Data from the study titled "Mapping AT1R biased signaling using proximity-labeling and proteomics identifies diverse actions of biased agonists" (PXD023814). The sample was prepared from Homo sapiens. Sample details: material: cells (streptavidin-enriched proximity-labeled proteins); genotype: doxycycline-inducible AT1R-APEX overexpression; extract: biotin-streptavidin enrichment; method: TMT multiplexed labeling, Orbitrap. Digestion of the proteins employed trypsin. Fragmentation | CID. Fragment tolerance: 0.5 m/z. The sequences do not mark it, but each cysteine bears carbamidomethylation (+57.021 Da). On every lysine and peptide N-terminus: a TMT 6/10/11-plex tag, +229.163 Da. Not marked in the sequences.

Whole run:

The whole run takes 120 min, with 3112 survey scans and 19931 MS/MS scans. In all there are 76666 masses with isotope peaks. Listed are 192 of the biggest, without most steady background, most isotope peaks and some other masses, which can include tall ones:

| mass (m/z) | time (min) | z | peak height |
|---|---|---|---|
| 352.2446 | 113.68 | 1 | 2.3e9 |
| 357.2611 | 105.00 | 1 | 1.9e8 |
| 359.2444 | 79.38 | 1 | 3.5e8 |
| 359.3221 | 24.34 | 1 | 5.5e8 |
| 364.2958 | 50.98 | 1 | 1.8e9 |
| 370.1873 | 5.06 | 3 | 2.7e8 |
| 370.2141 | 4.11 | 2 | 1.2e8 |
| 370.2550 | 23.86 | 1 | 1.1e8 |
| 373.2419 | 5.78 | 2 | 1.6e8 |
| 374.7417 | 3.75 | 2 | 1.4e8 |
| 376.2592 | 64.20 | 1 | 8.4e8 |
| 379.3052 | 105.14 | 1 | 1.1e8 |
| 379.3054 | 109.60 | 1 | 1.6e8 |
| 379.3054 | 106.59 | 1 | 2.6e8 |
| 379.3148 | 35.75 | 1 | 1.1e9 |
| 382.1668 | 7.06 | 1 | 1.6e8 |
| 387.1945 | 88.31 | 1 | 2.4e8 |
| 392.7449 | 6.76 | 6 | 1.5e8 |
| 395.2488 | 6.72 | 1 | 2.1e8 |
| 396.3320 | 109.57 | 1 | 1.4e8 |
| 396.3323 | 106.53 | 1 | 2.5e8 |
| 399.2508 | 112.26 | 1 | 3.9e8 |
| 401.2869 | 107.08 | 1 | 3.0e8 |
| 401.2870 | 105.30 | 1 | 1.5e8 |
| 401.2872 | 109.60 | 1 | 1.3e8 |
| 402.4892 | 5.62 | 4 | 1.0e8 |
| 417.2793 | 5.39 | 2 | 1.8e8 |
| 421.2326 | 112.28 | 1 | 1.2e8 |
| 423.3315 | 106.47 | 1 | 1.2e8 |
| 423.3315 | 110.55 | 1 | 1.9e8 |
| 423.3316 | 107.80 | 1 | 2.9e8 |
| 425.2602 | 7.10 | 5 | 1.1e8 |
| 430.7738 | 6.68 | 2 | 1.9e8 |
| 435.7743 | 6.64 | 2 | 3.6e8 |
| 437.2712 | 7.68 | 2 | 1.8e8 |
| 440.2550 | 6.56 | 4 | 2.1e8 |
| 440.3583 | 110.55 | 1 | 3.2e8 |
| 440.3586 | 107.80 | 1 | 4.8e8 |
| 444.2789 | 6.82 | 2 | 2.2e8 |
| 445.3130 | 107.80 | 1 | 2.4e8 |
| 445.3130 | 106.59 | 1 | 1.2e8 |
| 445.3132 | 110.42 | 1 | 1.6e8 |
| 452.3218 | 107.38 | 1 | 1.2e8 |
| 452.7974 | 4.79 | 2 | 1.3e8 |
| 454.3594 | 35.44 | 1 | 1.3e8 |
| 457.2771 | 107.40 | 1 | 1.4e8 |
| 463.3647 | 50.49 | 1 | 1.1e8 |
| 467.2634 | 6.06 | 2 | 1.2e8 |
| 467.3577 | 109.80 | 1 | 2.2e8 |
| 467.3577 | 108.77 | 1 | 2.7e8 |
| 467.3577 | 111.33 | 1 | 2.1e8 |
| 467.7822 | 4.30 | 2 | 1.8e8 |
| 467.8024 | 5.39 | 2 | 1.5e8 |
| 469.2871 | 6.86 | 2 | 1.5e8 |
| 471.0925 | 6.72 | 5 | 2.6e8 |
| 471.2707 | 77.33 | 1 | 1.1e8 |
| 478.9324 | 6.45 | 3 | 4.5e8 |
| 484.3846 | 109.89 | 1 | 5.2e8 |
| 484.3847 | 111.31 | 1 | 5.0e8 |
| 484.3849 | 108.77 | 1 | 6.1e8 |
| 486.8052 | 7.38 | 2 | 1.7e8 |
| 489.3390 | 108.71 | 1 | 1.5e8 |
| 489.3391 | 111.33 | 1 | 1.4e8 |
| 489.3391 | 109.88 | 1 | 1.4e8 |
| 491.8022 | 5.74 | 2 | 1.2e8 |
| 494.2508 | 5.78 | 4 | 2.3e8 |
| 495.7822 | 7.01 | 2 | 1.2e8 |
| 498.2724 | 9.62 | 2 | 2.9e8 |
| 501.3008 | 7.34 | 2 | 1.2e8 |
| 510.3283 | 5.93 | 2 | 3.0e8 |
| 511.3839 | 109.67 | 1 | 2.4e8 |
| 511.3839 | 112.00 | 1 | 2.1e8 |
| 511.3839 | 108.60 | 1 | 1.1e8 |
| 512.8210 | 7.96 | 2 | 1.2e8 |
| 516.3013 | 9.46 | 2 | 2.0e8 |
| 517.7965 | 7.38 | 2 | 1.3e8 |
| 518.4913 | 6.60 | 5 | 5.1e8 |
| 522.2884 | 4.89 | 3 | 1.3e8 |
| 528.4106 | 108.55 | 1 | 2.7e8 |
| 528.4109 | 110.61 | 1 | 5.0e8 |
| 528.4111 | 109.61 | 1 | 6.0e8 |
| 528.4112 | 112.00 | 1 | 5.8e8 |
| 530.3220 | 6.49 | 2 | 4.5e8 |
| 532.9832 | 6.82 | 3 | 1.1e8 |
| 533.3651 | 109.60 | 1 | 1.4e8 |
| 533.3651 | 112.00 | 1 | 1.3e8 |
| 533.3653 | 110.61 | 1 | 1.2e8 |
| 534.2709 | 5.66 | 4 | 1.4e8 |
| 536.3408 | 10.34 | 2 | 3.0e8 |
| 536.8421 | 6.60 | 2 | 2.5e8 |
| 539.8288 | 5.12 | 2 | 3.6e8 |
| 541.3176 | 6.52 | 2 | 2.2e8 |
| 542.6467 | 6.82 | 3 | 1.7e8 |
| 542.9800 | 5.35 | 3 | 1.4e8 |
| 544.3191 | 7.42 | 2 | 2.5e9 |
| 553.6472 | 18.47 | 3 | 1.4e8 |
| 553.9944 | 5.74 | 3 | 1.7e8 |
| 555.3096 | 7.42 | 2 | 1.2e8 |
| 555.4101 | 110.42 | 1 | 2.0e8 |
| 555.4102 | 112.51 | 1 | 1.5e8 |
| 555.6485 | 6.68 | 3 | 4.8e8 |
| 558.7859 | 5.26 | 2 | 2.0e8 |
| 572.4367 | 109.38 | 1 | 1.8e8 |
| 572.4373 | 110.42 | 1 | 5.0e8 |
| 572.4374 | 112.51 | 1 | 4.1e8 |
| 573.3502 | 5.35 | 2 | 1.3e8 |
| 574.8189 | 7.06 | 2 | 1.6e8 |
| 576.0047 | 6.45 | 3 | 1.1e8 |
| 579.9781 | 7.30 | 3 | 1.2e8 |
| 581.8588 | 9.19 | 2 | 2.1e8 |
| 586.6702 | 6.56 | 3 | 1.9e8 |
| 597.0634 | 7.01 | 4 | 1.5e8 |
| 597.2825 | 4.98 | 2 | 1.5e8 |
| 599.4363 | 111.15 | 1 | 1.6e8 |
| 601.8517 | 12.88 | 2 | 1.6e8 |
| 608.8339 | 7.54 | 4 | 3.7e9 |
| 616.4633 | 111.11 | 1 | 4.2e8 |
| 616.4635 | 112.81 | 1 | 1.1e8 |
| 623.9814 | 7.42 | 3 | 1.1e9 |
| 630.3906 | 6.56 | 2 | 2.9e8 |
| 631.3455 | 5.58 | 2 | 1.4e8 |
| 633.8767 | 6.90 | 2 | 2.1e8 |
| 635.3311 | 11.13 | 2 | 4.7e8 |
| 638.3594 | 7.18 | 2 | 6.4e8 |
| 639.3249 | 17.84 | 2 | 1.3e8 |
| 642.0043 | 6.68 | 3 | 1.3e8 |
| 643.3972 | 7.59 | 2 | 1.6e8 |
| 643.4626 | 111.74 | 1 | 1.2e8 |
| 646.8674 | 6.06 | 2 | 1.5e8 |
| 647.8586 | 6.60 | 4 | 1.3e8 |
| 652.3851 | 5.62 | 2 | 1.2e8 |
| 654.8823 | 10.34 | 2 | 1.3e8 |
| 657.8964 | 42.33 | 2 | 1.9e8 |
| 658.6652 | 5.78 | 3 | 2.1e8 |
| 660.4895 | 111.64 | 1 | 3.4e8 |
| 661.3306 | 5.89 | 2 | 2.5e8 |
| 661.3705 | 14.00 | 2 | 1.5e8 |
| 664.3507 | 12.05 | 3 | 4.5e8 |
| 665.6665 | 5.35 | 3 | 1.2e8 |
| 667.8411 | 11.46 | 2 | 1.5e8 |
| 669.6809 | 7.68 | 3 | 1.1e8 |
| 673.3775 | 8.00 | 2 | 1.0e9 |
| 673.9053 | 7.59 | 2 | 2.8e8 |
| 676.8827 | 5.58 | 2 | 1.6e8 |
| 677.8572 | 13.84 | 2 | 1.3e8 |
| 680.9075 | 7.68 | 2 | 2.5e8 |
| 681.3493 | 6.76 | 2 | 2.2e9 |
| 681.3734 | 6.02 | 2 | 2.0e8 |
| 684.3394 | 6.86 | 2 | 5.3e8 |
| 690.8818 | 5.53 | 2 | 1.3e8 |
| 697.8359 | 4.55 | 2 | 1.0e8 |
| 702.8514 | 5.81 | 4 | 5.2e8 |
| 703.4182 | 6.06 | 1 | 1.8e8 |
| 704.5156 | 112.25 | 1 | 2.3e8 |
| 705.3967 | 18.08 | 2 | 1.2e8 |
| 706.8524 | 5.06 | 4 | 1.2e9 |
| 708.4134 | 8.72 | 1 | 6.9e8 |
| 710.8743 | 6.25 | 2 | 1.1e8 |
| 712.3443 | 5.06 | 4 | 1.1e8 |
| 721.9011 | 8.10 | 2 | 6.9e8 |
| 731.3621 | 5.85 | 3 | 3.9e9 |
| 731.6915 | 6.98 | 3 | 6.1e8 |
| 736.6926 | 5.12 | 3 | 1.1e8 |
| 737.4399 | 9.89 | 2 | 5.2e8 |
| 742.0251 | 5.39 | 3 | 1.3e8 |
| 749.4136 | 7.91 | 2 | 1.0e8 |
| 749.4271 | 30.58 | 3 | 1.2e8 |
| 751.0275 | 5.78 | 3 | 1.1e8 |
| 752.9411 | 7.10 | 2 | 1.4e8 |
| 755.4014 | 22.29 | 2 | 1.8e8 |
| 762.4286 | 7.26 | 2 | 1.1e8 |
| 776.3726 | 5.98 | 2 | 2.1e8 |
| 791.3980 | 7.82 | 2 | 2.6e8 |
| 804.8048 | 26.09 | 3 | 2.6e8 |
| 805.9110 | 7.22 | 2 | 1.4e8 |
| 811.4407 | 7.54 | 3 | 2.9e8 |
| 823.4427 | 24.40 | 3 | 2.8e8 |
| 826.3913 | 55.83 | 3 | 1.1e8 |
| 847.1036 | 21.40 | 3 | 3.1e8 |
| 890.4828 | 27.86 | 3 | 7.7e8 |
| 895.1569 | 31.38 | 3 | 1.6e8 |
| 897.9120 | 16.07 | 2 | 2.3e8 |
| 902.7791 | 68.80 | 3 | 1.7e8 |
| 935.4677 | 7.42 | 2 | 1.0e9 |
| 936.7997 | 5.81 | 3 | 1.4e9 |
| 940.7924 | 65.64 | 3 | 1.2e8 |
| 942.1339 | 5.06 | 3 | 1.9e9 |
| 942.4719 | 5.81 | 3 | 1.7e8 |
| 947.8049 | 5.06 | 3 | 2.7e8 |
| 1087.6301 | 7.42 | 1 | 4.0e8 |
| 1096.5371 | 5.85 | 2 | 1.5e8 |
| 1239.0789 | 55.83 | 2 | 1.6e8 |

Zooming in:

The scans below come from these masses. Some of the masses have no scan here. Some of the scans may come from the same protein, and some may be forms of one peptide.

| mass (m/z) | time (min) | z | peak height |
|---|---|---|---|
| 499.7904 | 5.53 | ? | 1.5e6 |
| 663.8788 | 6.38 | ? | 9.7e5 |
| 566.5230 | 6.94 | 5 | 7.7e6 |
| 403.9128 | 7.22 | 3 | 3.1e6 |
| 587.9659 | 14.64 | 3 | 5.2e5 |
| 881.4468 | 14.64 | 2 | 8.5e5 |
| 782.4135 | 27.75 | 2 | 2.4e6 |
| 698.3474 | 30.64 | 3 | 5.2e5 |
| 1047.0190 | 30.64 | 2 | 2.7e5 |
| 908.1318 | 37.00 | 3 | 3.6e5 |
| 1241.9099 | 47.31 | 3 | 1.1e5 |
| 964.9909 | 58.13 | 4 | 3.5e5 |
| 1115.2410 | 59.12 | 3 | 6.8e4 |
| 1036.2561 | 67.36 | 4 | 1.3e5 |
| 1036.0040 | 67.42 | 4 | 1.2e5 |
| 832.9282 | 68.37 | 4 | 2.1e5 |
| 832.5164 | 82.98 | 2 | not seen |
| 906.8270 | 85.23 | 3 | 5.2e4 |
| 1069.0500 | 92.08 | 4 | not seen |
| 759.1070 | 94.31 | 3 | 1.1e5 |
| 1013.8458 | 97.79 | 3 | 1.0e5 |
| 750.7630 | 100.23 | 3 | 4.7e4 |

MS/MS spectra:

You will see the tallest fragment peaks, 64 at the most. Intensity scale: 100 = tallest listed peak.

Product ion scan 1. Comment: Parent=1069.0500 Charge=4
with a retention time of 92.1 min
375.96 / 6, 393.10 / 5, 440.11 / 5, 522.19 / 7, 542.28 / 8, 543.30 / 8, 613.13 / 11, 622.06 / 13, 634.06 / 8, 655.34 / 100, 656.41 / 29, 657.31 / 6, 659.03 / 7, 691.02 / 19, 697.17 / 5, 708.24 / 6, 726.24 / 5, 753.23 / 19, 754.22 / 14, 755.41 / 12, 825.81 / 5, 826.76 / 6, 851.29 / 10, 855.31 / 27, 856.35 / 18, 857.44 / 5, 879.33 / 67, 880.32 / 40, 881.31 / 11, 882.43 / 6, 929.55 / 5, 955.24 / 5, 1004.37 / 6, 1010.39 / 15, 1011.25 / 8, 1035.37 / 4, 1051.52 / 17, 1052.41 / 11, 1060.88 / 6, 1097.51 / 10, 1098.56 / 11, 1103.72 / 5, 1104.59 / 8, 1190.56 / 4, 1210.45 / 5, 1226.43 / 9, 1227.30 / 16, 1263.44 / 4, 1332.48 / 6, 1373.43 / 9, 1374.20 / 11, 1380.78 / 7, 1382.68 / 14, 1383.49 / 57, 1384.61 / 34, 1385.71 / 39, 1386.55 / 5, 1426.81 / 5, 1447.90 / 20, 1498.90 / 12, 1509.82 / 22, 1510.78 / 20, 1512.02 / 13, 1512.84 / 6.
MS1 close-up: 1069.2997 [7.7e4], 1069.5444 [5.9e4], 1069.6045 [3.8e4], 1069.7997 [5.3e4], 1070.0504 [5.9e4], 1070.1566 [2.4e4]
Proposed peptides: {"QALIPVDEDGLEPQVCVIELGGTVGDIESMPFIEAFR": "90%"}
Peak assignments: b4 = 655.34; y7 = 879.33; y7 isotope = 880.32; b4 isotope = 656.41; b12 = 1509.82; b12 isotope = 1510.78; b11^2+ = 691.02; y8 = 1010.39; y25^2+ = 1382.68; y9 = 1097.51; b6 = 851.29; y10 = 1226.43; y8 isotope = 1011.25; b3 = 542.28; y4 = 522.19; b11 = 1380.78; y7^2+ = 440.11; y3 = 393.10; b18^2+ = 1103.72; b9 = 1210.45

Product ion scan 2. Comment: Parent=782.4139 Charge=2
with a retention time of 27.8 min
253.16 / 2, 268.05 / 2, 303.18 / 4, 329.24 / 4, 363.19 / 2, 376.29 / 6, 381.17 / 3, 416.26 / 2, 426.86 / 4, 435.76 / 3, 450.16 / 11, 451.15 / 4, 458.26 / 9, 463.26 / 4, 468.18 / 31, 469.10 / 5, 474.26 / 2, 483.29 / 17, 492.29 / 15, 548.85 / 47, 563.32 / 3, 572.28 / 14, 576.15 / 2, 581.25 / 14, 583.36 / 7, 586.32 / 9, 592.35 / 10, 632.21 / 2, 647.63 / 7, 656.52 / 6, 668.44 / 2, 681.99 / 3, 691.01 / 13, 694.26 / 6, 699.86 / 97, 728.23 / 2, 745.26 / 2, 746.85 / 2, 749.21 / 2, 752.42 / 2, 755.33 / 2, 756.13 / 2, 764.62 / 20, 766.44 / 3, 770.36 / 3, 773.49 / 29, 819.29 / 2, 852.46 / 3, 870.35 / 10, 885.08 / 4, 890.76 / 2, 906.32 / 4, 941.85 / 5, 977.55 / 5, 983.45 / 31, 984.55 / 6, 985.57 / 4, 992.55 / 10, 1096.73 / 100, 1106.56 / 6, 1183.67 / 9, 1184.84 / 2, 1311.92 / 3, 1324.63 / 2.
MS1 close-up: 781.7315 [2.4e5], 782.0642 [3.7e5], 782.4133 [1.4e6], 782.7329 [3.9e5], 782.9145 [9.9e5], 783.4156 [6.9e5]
Proposed peptides: {"VENPNSLISQSF": "99%"}
Peak assignments: b8 = 1096.73; y4 = 468.18; b7 = 983.45; parent-18^2+ = 773.49; y5 = 581.25; b3 = 572.28; y4-18 = 450.16; y9 = 992.55; b6 = 870.35; b9 = 1183.67; b2 = 458.26; y10 = 1106.56; y6 = 694.26; b7 isotope = 984.55; y4 isotope = 469.10; b1 = 329.24; b6-18 = 852.46; y5-18 = 563.32; y3 = 381.17; b5-17 = 766.44; y3-18 = 363.19; a5 = 755.33; y2 = 253.16; b9 isotope = 1184.84

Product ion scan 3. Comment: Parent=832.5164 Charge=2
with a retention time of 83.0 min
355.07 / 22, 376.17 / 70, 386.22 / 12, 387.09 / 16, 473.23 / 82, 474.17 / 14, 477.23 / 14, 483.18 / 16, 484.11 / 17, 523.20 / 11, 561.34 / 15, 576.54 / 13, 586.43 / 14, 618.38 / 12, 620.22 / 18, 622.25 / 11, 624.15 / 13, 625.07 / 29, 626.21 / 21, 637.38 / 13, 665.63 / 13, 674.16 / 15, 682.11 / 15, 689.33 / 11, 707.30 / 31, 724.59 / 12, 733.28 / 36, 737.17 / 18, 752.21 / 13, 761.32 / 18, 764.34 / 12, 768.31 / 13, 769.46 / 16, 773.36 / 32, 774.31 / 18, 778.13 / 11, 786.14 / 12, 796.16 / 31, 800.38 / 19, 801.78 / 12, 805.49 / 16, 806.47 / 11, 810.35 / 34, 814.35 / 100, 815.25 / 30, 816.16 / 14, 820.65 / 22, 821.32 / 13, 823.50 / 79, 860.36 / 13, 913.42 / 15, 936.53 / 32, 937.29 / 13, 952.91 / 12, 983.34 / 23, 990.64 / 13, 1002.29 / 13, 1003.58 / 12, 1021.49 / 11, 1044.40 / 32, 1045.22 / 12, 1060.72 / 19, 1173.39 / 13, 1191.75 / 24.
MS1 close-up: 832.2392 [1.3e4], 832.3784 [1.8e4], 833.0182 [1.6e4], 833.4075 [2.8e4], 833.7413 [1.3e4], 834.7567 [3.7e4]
Proposed peptides: {"LMSIVSALFPK": "99%"}
Peak assignments: y2 = 473.23; parent-18^2+ = 823.50; y1 = 376.17; y4 = 733.28; b5 = 773.36; b8 = 1044.40; b9 = 1191.75; b5 isotope = 774.31; y3 = 620.22; b4 = 674.16; b3 = 561.34; b7-18 = 913.42; b6 = 860.36; y7 = 990.64; b8 isotope = 1045.22

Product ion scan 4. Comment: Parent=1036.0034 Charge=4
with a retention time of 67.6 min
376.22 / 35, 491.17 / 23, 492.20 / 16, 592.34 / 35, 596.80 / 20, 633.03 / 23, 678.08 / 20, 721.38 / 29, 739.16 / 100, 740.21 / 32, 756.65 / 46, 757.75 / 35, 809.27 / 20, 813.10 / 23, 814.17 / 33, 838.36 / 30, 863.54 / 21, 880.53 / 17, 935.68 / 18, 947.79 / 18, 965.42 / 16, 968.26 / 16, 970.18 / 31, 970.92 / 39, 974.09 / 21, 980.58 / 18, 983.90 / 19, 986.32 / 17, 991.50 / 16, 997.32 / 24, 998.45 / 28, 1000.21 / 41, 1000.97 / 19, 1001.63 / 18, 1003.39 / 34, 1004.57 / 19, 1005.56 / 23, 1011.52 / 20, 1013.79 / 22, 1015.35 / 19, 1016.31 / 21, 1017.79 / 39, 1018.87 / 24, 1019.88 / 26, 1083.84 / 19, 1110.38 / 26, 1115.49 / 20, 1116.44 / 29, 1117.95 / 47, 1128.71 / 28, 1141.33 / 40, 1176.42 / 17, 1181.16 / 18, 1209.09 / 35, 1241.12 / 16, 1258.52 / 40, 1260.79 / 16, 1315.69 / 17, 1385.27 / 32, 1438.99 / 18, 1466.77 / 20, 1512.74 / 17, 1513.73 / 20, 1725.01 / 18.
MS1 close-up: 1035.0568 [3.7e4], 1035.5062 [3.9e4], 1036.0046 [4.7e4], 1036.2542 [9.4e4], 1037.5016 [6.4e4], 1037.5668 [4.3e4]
Proposed peptides: {"DFYDEEINEGALVNTSDLNEELGQVDYVFTDK isolated at M+1": "75%", "DFYDEEINEGALVN[Deamidated]TSDLNEELGQVDYVFTDK": "5%"}
The extra dalton could be deamidation or an isotope peak.
Peak assignments under the best match: y4 = 739.16; b7 = 1141.33; y20^2+ = 1258.52; y1 = 376.22; y3 = 592.34; y19^2+ = 1209.09; y4 isotope = 740.21; y5 = 838.36; y7 = 1116.44; y4-18 or b10^2+ = 721.38; y2 = 491.17; b16^2+ = 1013.79; y11 = 1513.73; y6 = 1001.63; b25^2+ or b11 = 1512.74

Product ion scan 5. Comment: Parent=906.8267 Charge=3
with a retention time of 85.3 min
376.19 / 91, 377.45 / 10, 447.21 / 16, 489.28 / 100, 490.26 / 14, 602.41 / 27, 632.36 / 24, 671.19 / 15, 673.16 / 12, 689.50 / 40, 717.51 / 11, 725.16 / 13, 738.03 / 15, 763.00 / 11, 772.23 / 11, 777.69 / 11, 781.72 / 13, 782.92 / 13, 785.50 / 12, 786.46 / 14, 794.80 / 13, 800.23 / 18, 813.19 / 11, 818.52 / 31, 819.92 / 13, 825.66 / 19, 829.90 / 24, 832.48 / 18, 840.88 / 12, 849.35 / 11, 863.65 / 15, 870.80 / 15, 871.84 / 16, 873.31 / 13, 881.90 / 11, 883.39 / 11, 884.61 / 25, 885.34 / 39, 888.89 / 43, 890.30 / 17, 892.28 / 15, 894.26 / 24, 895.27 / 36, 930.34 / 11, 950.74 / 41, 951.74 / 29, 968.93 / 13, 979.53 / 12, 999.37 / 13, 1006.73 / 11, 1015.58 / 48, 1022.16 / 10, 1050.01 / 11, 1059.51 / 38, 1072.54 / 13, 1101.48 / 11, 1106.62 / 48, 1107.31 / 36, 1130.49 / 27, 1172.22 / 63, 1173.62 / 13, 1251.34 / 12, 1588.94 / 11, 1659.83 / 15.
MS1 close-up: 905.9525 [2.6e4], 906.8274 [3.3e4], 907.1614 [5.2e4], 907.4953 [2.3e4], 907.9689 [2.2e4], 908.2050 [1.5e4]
Proposed peptides: {"NEAEVINMSEELAQLESILK": "99%"}
Peak assignments: y2 = 489.28; y1 = 376.19; b19^2+ = 1172.22; b16^2+ = 1015.58; b18-18^2+ = 1106.62; b15^2+ = 950.74; y4 = 689.50; b6 = 885.34; y7 = 1059.51; y5 = 818.52; y3 = 602.41; b8 or y8 = 1130.49; b14^2+ = 894.26; b13 = 1659.83; y2 isotope = 490.26; b12^2+ or y12^2+ = 794.80; b7 = 999.37; b4 = 673.16; y12 = 1588.94; b5 = 772.23; b17-18^2+ = 1050.01

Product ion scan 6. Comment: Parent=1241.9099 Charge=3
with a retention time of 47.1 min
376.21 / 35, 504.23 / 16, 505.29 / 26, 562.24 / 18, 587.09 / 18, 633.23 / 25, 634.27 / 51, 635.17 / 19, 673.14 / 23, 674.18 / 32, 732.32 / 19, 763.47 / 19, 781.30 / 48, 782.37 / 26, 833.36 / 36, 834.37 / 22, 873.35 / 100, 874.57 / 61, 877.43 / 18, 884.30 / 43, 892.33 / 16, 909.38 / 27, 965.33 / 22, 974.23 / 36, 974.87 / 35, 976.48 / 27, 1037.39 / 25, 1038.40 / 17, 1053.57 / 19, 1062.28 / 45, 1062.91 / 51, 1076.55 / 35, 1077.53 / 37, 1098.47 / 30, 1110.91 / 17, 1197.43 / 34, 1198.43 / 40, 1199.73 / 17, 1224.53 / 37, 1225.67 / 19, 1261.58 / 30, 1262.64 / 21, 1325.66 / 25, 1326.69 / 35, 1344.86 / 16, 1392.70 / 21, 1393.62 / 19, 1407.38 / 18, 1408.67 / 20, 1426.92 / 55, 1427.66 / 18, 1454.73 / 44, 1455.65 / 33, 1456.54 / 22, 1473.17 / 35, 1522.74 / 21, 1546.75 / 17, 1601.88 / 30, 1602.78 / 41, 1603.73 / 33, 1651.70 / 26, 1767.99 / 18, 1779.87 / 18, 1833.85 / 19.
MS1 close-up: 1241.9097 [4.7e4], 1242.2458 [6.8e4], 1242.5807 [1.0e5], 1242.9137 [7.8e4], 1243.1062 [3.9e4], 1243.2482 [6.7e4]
Proposed peptides: {"ELDQGTPQYMENMEQVFEQCQQFEEK": "99%"}
Peak assignments: b6 = 873.35; y3 = 634.27; y4 = 781.30; b16^2+ = 1062.28; y9 = 1454.73; b13^2+ = 884.30; y1 = 376.21; y7 = 1197.43; y9 isotope = 1455.65; b9 = 1261.58; b8 = 1098.47; y5 = 909.38; y2 = 505.29; y4 isotope = 782.37; y6 = 1037.39; y8 = 1325.66; b10 = 1392.70; b9 isotope = 1262.64; y3 isotope = 635.17; b10 isotope = 1393.62; y6 isotope = 1038.40; y5-17 = 892.33

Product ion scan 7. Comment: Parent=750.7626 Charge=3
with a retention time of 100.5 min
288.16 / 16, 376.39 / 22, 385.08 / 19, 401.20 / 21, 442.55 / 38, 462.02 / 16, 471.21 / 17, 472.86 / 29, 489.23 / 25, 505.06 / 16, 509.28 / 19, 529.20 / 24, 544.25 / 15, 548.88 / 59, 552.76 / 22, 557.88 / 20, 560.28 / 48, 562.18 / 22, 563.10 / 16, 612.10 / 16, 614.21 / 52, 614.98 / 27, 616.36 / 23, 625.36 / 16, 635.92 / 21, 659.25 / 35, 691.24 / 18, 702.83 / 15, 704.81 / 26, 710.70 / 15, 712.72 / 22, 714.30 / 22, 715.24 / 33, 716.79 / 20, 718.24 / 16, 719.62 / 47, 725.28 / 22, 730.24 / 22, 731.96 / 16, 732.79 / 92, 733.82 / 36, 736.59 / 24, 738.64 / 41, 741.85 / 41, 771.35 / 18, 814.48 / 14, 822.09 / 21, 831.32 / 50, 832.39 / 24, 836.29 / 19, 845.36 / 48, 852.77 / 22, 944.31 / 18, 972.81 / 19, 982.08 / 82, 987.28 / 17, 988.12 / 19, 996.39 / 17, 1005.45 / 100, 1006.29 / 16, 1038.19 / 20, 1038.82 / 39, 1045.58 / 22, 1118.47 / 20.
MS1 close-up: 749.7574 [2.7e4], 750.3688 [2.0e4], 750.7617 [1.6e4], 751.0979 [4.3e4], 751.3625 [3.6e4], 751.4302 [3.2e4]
Proposed peptides: {"VLYLLLTSICDNSQLLR": "99%"}
Peak assignments: y8 = 1005.45; b15^2+ = 982.08; b5 = 831.32; y7 = 845.36; y9^2+ = 560.28; b16^2+ = 1038.82; b5 isotope = 832.39; y4 = 529.20; y5 = 616.36; y6 = 730.24; b7 = 1045.58; y3 = 401.20; y9 = 1118.47; y8 isotope = 1006.29; y2 = 288.16; b4 = 718.24; y12^2+ = 710.70

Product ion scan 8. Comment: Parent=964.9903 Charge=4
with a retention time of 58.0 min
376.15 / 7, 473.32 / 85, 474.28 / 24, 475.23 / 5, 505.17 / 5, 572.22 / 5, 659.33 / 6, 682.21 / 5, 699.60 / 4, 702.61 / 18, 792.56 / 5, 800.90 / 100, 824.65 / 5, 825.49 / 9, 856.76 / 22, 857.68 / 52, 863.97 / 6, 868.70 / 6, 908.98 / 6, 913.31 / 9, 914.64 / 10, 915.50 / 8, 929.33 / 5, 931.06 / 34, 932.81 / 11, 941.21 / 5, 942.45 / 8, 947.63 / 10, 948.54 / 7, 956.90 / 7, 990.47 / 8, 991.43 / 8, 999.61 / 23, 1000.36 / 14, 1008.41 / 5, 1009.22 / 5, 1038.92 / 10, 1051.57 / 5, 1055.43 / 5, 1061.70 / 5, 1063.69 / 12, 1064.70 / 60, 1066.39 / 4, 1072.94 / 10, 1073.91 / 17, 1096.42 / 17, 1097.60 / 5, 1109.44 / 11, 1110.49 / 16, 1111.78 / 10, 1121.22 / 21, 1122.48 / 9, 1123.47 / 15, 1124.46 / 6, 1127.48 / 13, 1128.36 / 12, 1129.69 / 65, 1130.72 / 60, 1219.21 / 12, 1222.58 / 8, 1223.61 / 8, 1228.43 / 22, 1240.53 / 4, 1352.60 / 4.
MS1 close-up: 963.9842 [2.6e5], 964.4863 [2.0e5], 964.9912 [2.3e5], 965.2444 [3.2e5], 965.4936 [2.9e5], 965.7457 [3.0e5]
Proposed peptides: {"YSSDPTGALTEDSIDDTFLPVPEYINQSVPK": "90%"}
Peak assignments: y12^2+ = 800.90; y2 = 473.32; b19^2+ = 1129.69; y2 isotope = 474.28; b17^2+ = 999.61; y10^2+ = 702.61; y17^2+ = 1096.42; b18^2+ = 1072.94; y16^2+ = 1038.92; b8-18 or b17-18^2+ = 990.47; b10 = 1222.58; y1 = 376.15; y4 = 659.33; b4 = 682.21; b8 = 1008.41; y3 = 572.22

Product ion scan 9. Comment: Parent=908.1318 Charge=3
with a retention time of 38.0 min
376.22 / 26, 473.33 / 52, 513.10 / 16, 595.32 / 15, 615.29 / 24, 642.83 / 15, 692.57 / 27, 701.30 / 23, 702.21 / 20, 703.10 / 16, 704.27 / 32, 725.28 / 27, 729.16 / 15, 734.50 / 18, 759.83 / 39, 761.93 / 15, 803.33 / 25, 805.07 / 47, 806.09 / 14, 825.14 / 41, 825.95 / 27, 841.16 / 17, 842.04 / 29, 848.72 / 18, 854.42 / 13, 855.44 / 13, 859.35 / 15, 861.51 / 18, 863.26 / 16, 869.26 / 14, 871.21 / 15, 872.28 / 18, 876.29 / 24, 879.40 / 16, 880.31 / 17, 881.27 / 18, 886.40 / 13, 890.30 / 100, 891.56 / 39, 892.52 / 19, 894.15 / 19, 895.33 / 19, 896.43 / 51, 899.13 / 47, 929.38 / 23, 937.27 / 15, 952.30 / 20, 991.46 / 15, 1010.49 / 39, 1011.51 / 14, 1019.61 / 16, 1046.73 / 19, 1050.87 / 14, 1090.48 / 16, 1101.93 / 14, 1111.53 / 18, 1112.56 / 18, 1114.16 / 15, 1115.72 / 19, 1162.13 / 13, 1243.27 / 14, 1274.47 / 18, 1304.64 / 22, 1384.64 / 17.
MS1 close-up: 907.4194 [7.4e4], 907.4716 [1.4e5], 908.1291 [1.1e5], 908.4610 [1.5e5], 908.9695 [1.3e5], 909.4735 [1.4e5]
Proposed peptides: {"LEEQLSINVYDYNCHVDLIR": "90%"}
Peak assignments: y5 = 615.29; b6 = 929.38; y10 = 1304.64; y7-17 = 895.33; b12^2+ = 848.72; y11^2+ = 734.50; b19^2+ = 1274.47; y13^2+ = 841.16; y9^2+ = 595.32; b4 = 729.16

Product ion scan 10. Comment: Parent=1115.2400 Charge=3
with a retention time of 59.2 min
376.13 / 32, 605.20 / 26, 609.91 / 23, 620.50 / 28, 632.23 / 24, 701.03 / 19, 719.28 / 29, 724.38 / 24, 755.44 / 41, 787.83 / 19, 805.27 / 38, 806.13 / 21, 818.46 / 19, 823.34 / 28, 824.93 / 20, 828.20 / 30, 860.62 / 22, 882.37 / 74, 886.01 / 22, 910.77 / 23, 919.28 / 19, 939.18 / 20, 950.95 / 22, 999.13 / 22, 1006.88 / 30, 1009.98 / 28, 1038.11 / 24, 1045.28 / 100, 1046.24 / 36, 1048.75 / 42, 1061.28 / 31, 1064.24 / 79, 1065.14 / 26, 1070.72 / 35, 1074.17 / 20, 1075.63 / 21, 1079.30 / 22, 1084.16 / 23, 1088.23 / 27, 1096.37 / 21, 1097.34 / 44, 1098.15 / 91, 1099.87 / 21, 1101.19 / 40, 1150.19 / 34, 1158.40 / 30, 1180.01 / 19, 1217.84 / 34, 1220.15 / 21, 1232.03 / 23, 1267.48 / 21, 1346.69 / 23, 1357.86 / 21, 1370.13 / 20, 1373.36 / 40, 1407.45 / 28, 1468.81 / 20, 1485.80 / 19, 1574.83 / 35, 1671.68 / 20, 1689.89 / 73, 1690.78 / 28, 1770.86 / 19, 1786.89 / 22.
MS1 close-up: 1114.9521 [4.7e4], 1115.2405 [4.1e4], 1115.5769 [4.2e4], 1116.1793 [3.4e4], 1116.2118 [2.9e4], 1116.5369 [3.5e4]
Proposed peptides: {"M[Oxidation]DLTVNGEQLDLDPGQTLIYYVDEK": "99%"}
Peak assignments: y6 = 1045.28; y5 = 882.37; b13 = 1689.89; b5 = 805.27; y6 isotope = 1046.24; b12 = 1574.83; b19^2+ = 1150.19; y1 = 376.13; y7 = 1158.40; y12^2+ = 828.20; y4 = 719.28; b13 isotope = 1690.78; b3 = 605.20; b10 = 1346.69; b20^2+ = 1232.03; b14 = 1786.89; b5 isotope = 806.13; y22^2+ = 1370.13; b13-18 = 1671.68; b12^2+ = 787.83; b6 = 919.28

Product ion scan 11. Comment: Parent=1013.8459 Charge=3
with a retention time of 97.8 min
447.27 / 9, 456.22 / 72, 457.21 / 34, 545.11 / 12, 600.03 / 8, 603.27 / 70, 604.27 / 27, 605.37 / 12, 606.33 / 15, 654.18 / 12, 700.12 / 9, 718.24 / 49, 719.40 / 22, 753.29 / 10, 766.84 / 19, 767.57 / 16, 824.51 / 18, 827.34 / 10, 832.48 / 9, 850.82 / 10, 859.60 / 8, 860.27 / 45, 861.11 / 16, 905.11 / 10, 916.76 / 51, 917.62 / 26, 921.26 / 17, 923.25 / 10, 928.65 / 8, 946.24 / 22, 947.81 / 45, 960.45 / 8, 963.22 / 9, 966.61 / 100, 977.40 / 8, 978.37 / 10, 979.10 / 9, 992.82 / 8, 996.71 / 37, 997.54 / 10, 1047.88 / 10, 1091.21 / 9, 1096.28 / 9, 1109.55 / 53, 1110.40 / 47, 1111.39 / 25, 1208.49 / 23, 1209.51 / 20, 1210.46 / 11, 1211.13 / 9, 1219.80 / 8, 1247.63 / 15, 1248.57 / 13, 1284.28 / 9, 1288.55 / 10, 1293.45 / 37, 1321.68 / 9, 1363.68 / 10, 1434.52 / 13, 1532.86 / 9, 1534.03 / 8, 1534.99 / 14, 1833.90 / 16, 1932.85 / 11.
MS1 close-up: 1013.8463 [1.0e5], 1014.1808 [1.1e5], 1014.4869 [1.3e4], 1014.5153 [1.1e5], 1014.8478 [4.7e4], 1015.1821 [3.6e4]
Proposed peptides: {"SEVNSDCLLDGLDALVYDLDFPALR": "90%"}
Peak assignments: y4 = 456.22; y5 = 603.27; y9 = 1109.55; b15^2+ = 916.76; y6 = 718.24; y9 isotope = 1110.40; b14^2+ = 860.27; y5 isotope = 604.27; y10 = 1208.49; y8 = 946.24; y6 isotope = 719.40; y10 isotope = 1209.51; b12^2+ = 766.84; b13^2+ = 824.51; b9 = 1247.63; b9 isotope = 1248.57; b3 = 545.11; b14-18^2+ = 850.82; y23-18^2+ = 1288.55; b17^2+ = 1047.88; y11 = 1321.68; y8-18 = 928.65

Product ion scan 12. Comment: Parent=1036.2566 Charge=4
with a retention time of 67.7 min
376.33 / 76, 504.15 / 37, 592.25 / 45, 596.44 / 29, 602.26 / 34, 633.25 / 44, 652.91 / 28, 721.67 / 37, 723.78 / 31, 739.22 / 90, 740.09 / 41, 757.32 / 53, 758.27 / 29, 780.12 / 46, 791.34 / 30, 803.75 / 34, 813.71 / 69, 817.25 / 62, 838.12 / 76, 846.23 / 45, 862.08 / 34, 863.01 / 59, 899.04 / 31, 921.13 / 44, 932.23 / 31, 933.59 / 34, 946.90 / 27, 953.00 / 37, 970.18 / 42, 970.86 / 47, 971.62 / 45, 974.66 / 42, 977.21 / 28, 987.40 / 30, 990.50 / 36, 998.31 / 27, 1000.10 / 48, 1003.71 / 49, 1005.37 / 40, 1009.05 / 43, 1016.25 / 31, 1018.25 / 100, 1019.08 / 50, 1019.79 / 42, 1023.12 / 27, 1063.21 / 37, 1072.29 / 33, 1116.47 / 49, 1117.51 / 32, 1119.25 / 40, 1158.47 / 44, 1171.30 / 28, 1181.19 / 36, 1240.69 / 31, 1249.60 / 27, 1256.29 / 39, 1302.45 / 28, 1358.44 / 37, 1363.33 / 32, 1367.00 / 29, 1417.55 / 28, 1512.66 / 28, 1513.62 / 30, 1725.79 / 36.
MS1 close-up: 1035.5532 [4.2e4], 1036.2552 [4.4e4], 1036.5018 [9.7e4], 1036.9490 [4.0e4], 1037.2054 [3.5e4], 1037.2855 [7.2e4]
Proposed peptides: {"DFYDEEINEGALVNTSDLNEELGQVDYVFTDK isolated at M+2": "85%"}
Peak assignments: y4 = 739.22; y1 = 376.33; y7 = 1116.47; y15^2+ = 1000.10; y3 = 592.25; y4 isotope = 740.09; y7 isotope = 1117.51; b20-18^2+ = 1240.69; y11 = 1513.62; b11 or b25^2+ = 1512.66; b20^2+ = 1249.60

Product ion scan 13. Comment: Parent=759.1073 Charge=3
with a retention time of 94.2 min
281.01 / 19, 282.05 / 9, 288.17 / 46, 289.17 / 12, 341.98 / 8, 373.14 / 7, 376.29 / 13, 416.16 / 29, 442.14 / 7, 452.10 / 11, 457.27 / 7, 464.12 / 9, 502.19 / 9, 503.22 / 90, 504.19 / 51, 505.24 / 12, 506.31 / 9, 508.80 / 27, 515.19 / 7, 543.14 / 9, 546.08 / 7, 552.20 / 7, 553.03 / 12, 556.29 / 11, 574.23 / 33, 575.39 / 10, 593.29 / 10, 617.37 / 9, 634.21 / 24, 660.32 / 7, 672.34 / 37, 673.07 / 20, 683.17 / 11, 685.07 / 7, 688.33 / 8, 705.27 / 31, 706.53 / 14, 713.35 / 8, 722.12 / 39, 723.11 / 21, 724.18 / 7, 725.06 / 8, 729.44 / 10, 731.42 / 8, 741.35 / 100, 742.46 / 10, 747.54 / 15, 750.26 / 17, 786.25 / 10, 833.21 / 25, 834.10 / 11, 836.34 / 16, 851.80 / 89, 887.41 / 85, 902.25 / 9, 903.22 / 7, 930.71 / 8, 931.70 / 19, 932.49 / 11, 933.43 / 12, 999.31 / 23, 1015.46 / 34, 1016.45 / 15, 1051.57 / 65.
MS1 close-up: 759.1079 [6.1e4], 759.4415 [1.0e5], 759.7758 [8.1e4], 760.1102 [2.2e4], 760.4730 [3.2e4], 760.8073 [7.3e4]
Proposed peptides: {"LYSPVLISQLVQMASQLR": "99%"}
Peak assignments: y4 = 503.22; b13^2+ = 851.80; b14^2+ = 887.41; b17^2+ = 1051.57; y2 = 288.17; b11^2+ = 722.12; b10^2+ or b4-18 = 672.34; b7 = 1015.46; y5 = 574.23; y6 = 705.27; y3 = 416.16; b7 isotope = 1016.45; y5 isotope = 575.39; b3 = 593.29; b15^2+ = 930.71

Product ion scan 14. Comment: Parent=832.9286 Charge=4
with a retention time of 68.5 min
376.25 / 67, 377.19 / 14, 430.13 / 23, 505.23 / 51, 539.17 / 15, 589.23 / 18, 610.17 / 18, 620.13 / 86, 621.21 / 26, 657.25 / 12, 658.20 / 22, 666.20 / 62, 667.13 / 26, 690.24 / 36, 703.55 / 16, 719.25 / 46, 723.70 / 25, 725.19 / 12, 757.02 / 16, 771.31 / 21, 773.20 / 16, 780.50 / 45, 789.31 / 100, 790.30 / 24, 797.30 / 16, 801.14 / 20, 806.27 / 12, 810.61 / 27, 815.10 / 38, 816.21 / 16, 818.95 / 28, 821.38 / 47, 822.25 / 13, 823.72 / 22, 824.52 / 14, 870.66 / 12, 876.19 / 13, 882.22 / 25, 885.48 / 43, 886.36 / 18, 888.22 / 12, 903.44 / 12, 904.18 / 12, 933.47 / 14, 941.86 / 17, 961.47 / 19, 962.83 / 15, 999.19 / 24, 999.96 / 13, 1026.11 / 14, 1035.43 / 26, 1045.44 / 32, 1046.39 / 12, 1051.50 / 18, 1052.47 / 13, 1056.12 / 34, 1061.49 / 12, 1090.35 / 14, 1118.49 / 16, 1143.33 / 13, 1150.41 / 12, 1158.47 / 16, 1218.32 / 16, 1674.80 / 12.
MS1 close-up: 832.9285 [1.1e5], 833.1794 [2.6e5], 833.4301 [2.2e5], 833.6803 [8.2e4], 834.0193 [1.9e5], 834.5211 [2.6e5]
Compared with scan 10, the neutral mass is about 15.01 Da lighter. Recurring here: scan 10's y1, y4, y5, y6 and y7. Moved by the same mass, divided by the ion's charge: that scan's b12^2+ to 780.50, b13 to 1674.80.
Proposed peptides: {"MDLTVN[Deamidated]GEQLDLDPGQTLIYYVDEK": "85%"}
Peak assignments: b5 = 789.31; y3 = 620.13; y1 = 376.25; b10^2+ = 666.20; y2 = 505.23; y4 = 719.25; b12^2+ = 780.50; y13^2+ = 885.48; b4 = 690.24; y16^2+ = 1056.12; y6 = 1045.44; y12-18^2+ = 818.95; y3 isotope = 621.21; y5 = 882.22; b5 isotope = 790.30; b5-18 or b12-18^2+ = 771.31; b7 = 961.47; b3 = 589.23; y14^2+ = 941.86; y7 = 1158.47; b8 = 1090.35; y1 isotope = 377.19; y6 isotope = 1046.39; b13 = 1674.80

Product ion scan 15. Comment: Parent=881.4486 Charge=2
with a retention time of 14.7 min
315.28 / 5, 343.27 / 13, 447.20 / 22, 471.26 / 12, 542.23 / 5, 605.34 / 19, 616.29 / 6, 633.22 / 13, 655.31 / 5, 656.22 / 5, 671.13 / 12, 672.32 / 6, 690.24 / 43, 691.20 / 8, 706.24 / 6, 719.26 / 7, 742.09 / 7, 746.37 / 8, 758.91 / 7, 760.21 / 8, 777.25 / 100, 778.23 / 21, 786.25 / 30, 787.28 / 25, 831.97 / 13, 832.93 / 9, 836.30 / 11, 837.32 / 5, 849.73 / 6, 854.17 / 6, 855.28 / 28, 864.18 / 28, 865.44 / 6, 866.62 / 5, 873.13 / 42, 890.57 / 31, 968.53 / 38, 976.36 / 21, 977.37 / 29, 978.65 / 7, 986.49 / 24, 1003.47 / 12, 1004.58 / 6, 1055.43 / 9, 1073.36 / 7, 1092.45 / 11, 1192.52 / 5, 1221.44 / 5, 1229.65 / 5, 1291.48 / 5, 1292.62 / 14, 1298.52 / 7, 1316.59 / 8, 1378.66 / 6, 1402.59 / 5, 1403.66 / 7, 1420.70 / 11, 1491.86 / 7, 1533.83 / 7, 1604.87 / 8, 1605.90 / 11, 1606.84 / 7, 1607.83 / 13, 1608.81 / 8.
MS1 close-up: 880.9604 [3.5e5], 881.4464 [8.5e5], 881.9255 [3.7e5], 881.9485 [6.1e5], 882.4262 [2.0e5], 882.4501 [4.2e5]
Proposed peptides: {"LQAEDCSIACLPR": "90%"}
Peak assignments: b5 = 786.25; y8 = 976.36; b1 = 343.27; b4 = 671.13; b2 = 471.26; y9-18 = 1073.36; y5 = 616.29; b4 isotope = 672.32; b3 = 542.23; a1 = 315.28; y11 = 1291.48; y12-17 = 1402.59

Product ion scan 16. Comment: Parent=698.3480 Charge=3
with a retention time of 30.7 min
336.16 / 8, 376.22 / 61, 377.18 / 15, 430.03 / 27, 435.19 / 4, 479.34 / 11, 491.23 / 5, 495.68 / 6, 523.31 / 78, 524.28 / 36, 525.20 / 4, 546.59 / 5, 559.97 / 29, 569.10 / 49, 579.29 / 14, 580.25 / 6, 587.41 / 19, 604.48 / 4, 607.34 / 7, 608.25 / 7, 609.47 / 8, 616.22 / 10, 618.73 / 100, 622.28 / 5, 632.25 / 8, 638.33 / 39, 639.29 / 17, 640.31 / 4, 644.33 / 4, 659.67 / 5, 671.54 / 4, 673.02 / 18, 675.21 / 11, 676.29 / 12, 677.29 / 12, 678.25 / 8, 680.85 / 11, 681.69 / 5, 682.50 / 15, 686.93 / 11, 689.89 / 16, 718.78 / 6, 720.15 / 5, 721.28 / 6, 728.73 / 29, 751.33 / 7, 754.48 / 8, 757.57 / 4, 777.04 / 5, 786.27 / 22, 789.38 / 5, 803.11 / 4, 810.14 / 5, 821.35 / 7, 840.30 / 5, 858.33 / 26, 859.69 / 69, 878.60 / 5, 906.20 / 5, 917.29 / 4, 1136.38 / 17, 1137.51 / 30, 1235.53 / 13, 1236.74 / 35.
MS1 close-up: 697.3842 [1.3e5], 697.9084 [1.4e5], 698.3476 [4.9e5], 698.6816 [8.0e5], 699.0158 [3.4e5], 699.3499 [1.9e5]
Proposed peptides: {"YWPDDTEVYGDFK": "99%"}
Peak assignments: b8^2+ = 618.73; y2 = 523.31; b12^2+ = 859.69; y1 = 376.22; b7^2+ = 569.10; y3 = 638.33; y2 isotope = 524.28; b10^2+ = 728.73; b7-18^2+ = 559.97; y5 = 858.33; b11^2+ = 786.27; b7 = 1136.38; y3 isotope = 639.29; y1 isotope = 377.18; b2 = 579.29; b8 = 1235.53; b3 = 676.29; y6^2+ = 479.34; b2 isotope = 580.25; y5-18 = 840.30

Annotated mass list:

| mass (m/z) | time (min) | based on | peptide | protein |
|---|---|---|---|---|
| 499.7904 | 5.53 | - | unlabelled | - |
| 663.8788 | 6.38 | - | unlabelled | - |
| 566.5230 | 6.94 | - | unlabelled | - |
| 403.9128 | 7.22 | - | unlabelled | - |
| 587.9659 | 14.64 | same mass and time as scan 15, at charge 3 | LQAEDCSIACLPR | PTPRK |
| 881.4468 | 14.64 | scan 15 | LQAEDCSIACLPR | PTPRK |
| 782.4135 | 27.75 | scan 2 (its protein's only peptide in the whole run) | VENPNSLISQSF | ANK3 (rests on one peptide) |
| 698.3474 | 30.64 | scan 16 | YWPDDTEVYGDFK | PTPRK |
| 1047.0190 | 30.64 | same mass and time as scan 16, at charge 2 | YWPDDTEVYGDFK | PTPRK |
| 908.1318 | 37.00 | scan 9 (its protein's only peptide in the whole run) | LEEQLSINVYDYNCHVDLIR | SART3 (rests on one peptide) |
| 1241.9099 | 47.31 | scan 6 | ELDQGTPQYMENMEQVFEQCQQFEEK | PACSIN2 |
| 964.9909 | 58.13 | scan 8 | YSSDPTGALTEDSIDDTFLPVPEYINQSVPK | EGFR |
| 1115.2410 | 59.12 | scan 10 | M[Oxidation]DLTVNGEQLDLDPGQTLIYYVDEK | EPCAM |
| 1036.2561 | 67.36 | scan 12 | DFYDEEINEGALVNTSDLNEELGQVDYVFTDK isolated at M+2 | ATP11C |
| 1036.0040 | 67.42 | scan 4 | DFYDEEINEGALVNTSDLNEELGQVDYVFTDK isolated at M+1 (uncertain) | ATP11C |
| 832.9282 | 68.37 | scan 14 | MDLTVN[Deamidated]GEQLDLDPGQTLIYYVDEK | EPCAM |
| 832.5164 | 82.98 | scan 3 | LMSIVSALFPK | FRYL |
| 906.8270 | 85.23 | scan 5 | NEAEVINMSEELAQLESILK | FRYL |
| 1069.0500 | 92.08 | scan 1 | QALIPVDEDGLEPQVCVIELGGTVGDIESMPFIEAFR | CTPS1 |
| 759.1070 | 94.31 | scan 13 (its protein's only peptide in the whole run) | LYSPVLISQLVQMASQLR | SEC16A (rests on one peptide) |
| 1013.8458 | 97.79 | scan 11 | SEVNSDCLLDGLDALVYDLDFPALR | ROCK1 |
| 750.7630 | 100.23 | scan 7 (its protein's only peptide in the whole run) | VLYLLLTSICDNSQLLR | SMG8 (rests on one peptide) |

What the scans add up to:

- Scans 3 and 5: 2 peptides of Protein furry homolog-like (FRYL, O94915). These scans cover residues 382-392 and 2861-2880 of its 3013 residues.
- Scans 15 and 16: 2 peptides of Receptor-type tyrosine-protein phosphatase kappa (PTPRK, Q15262). These scans cover residues 998-1010 and 1187-1199 of its 1439 residues.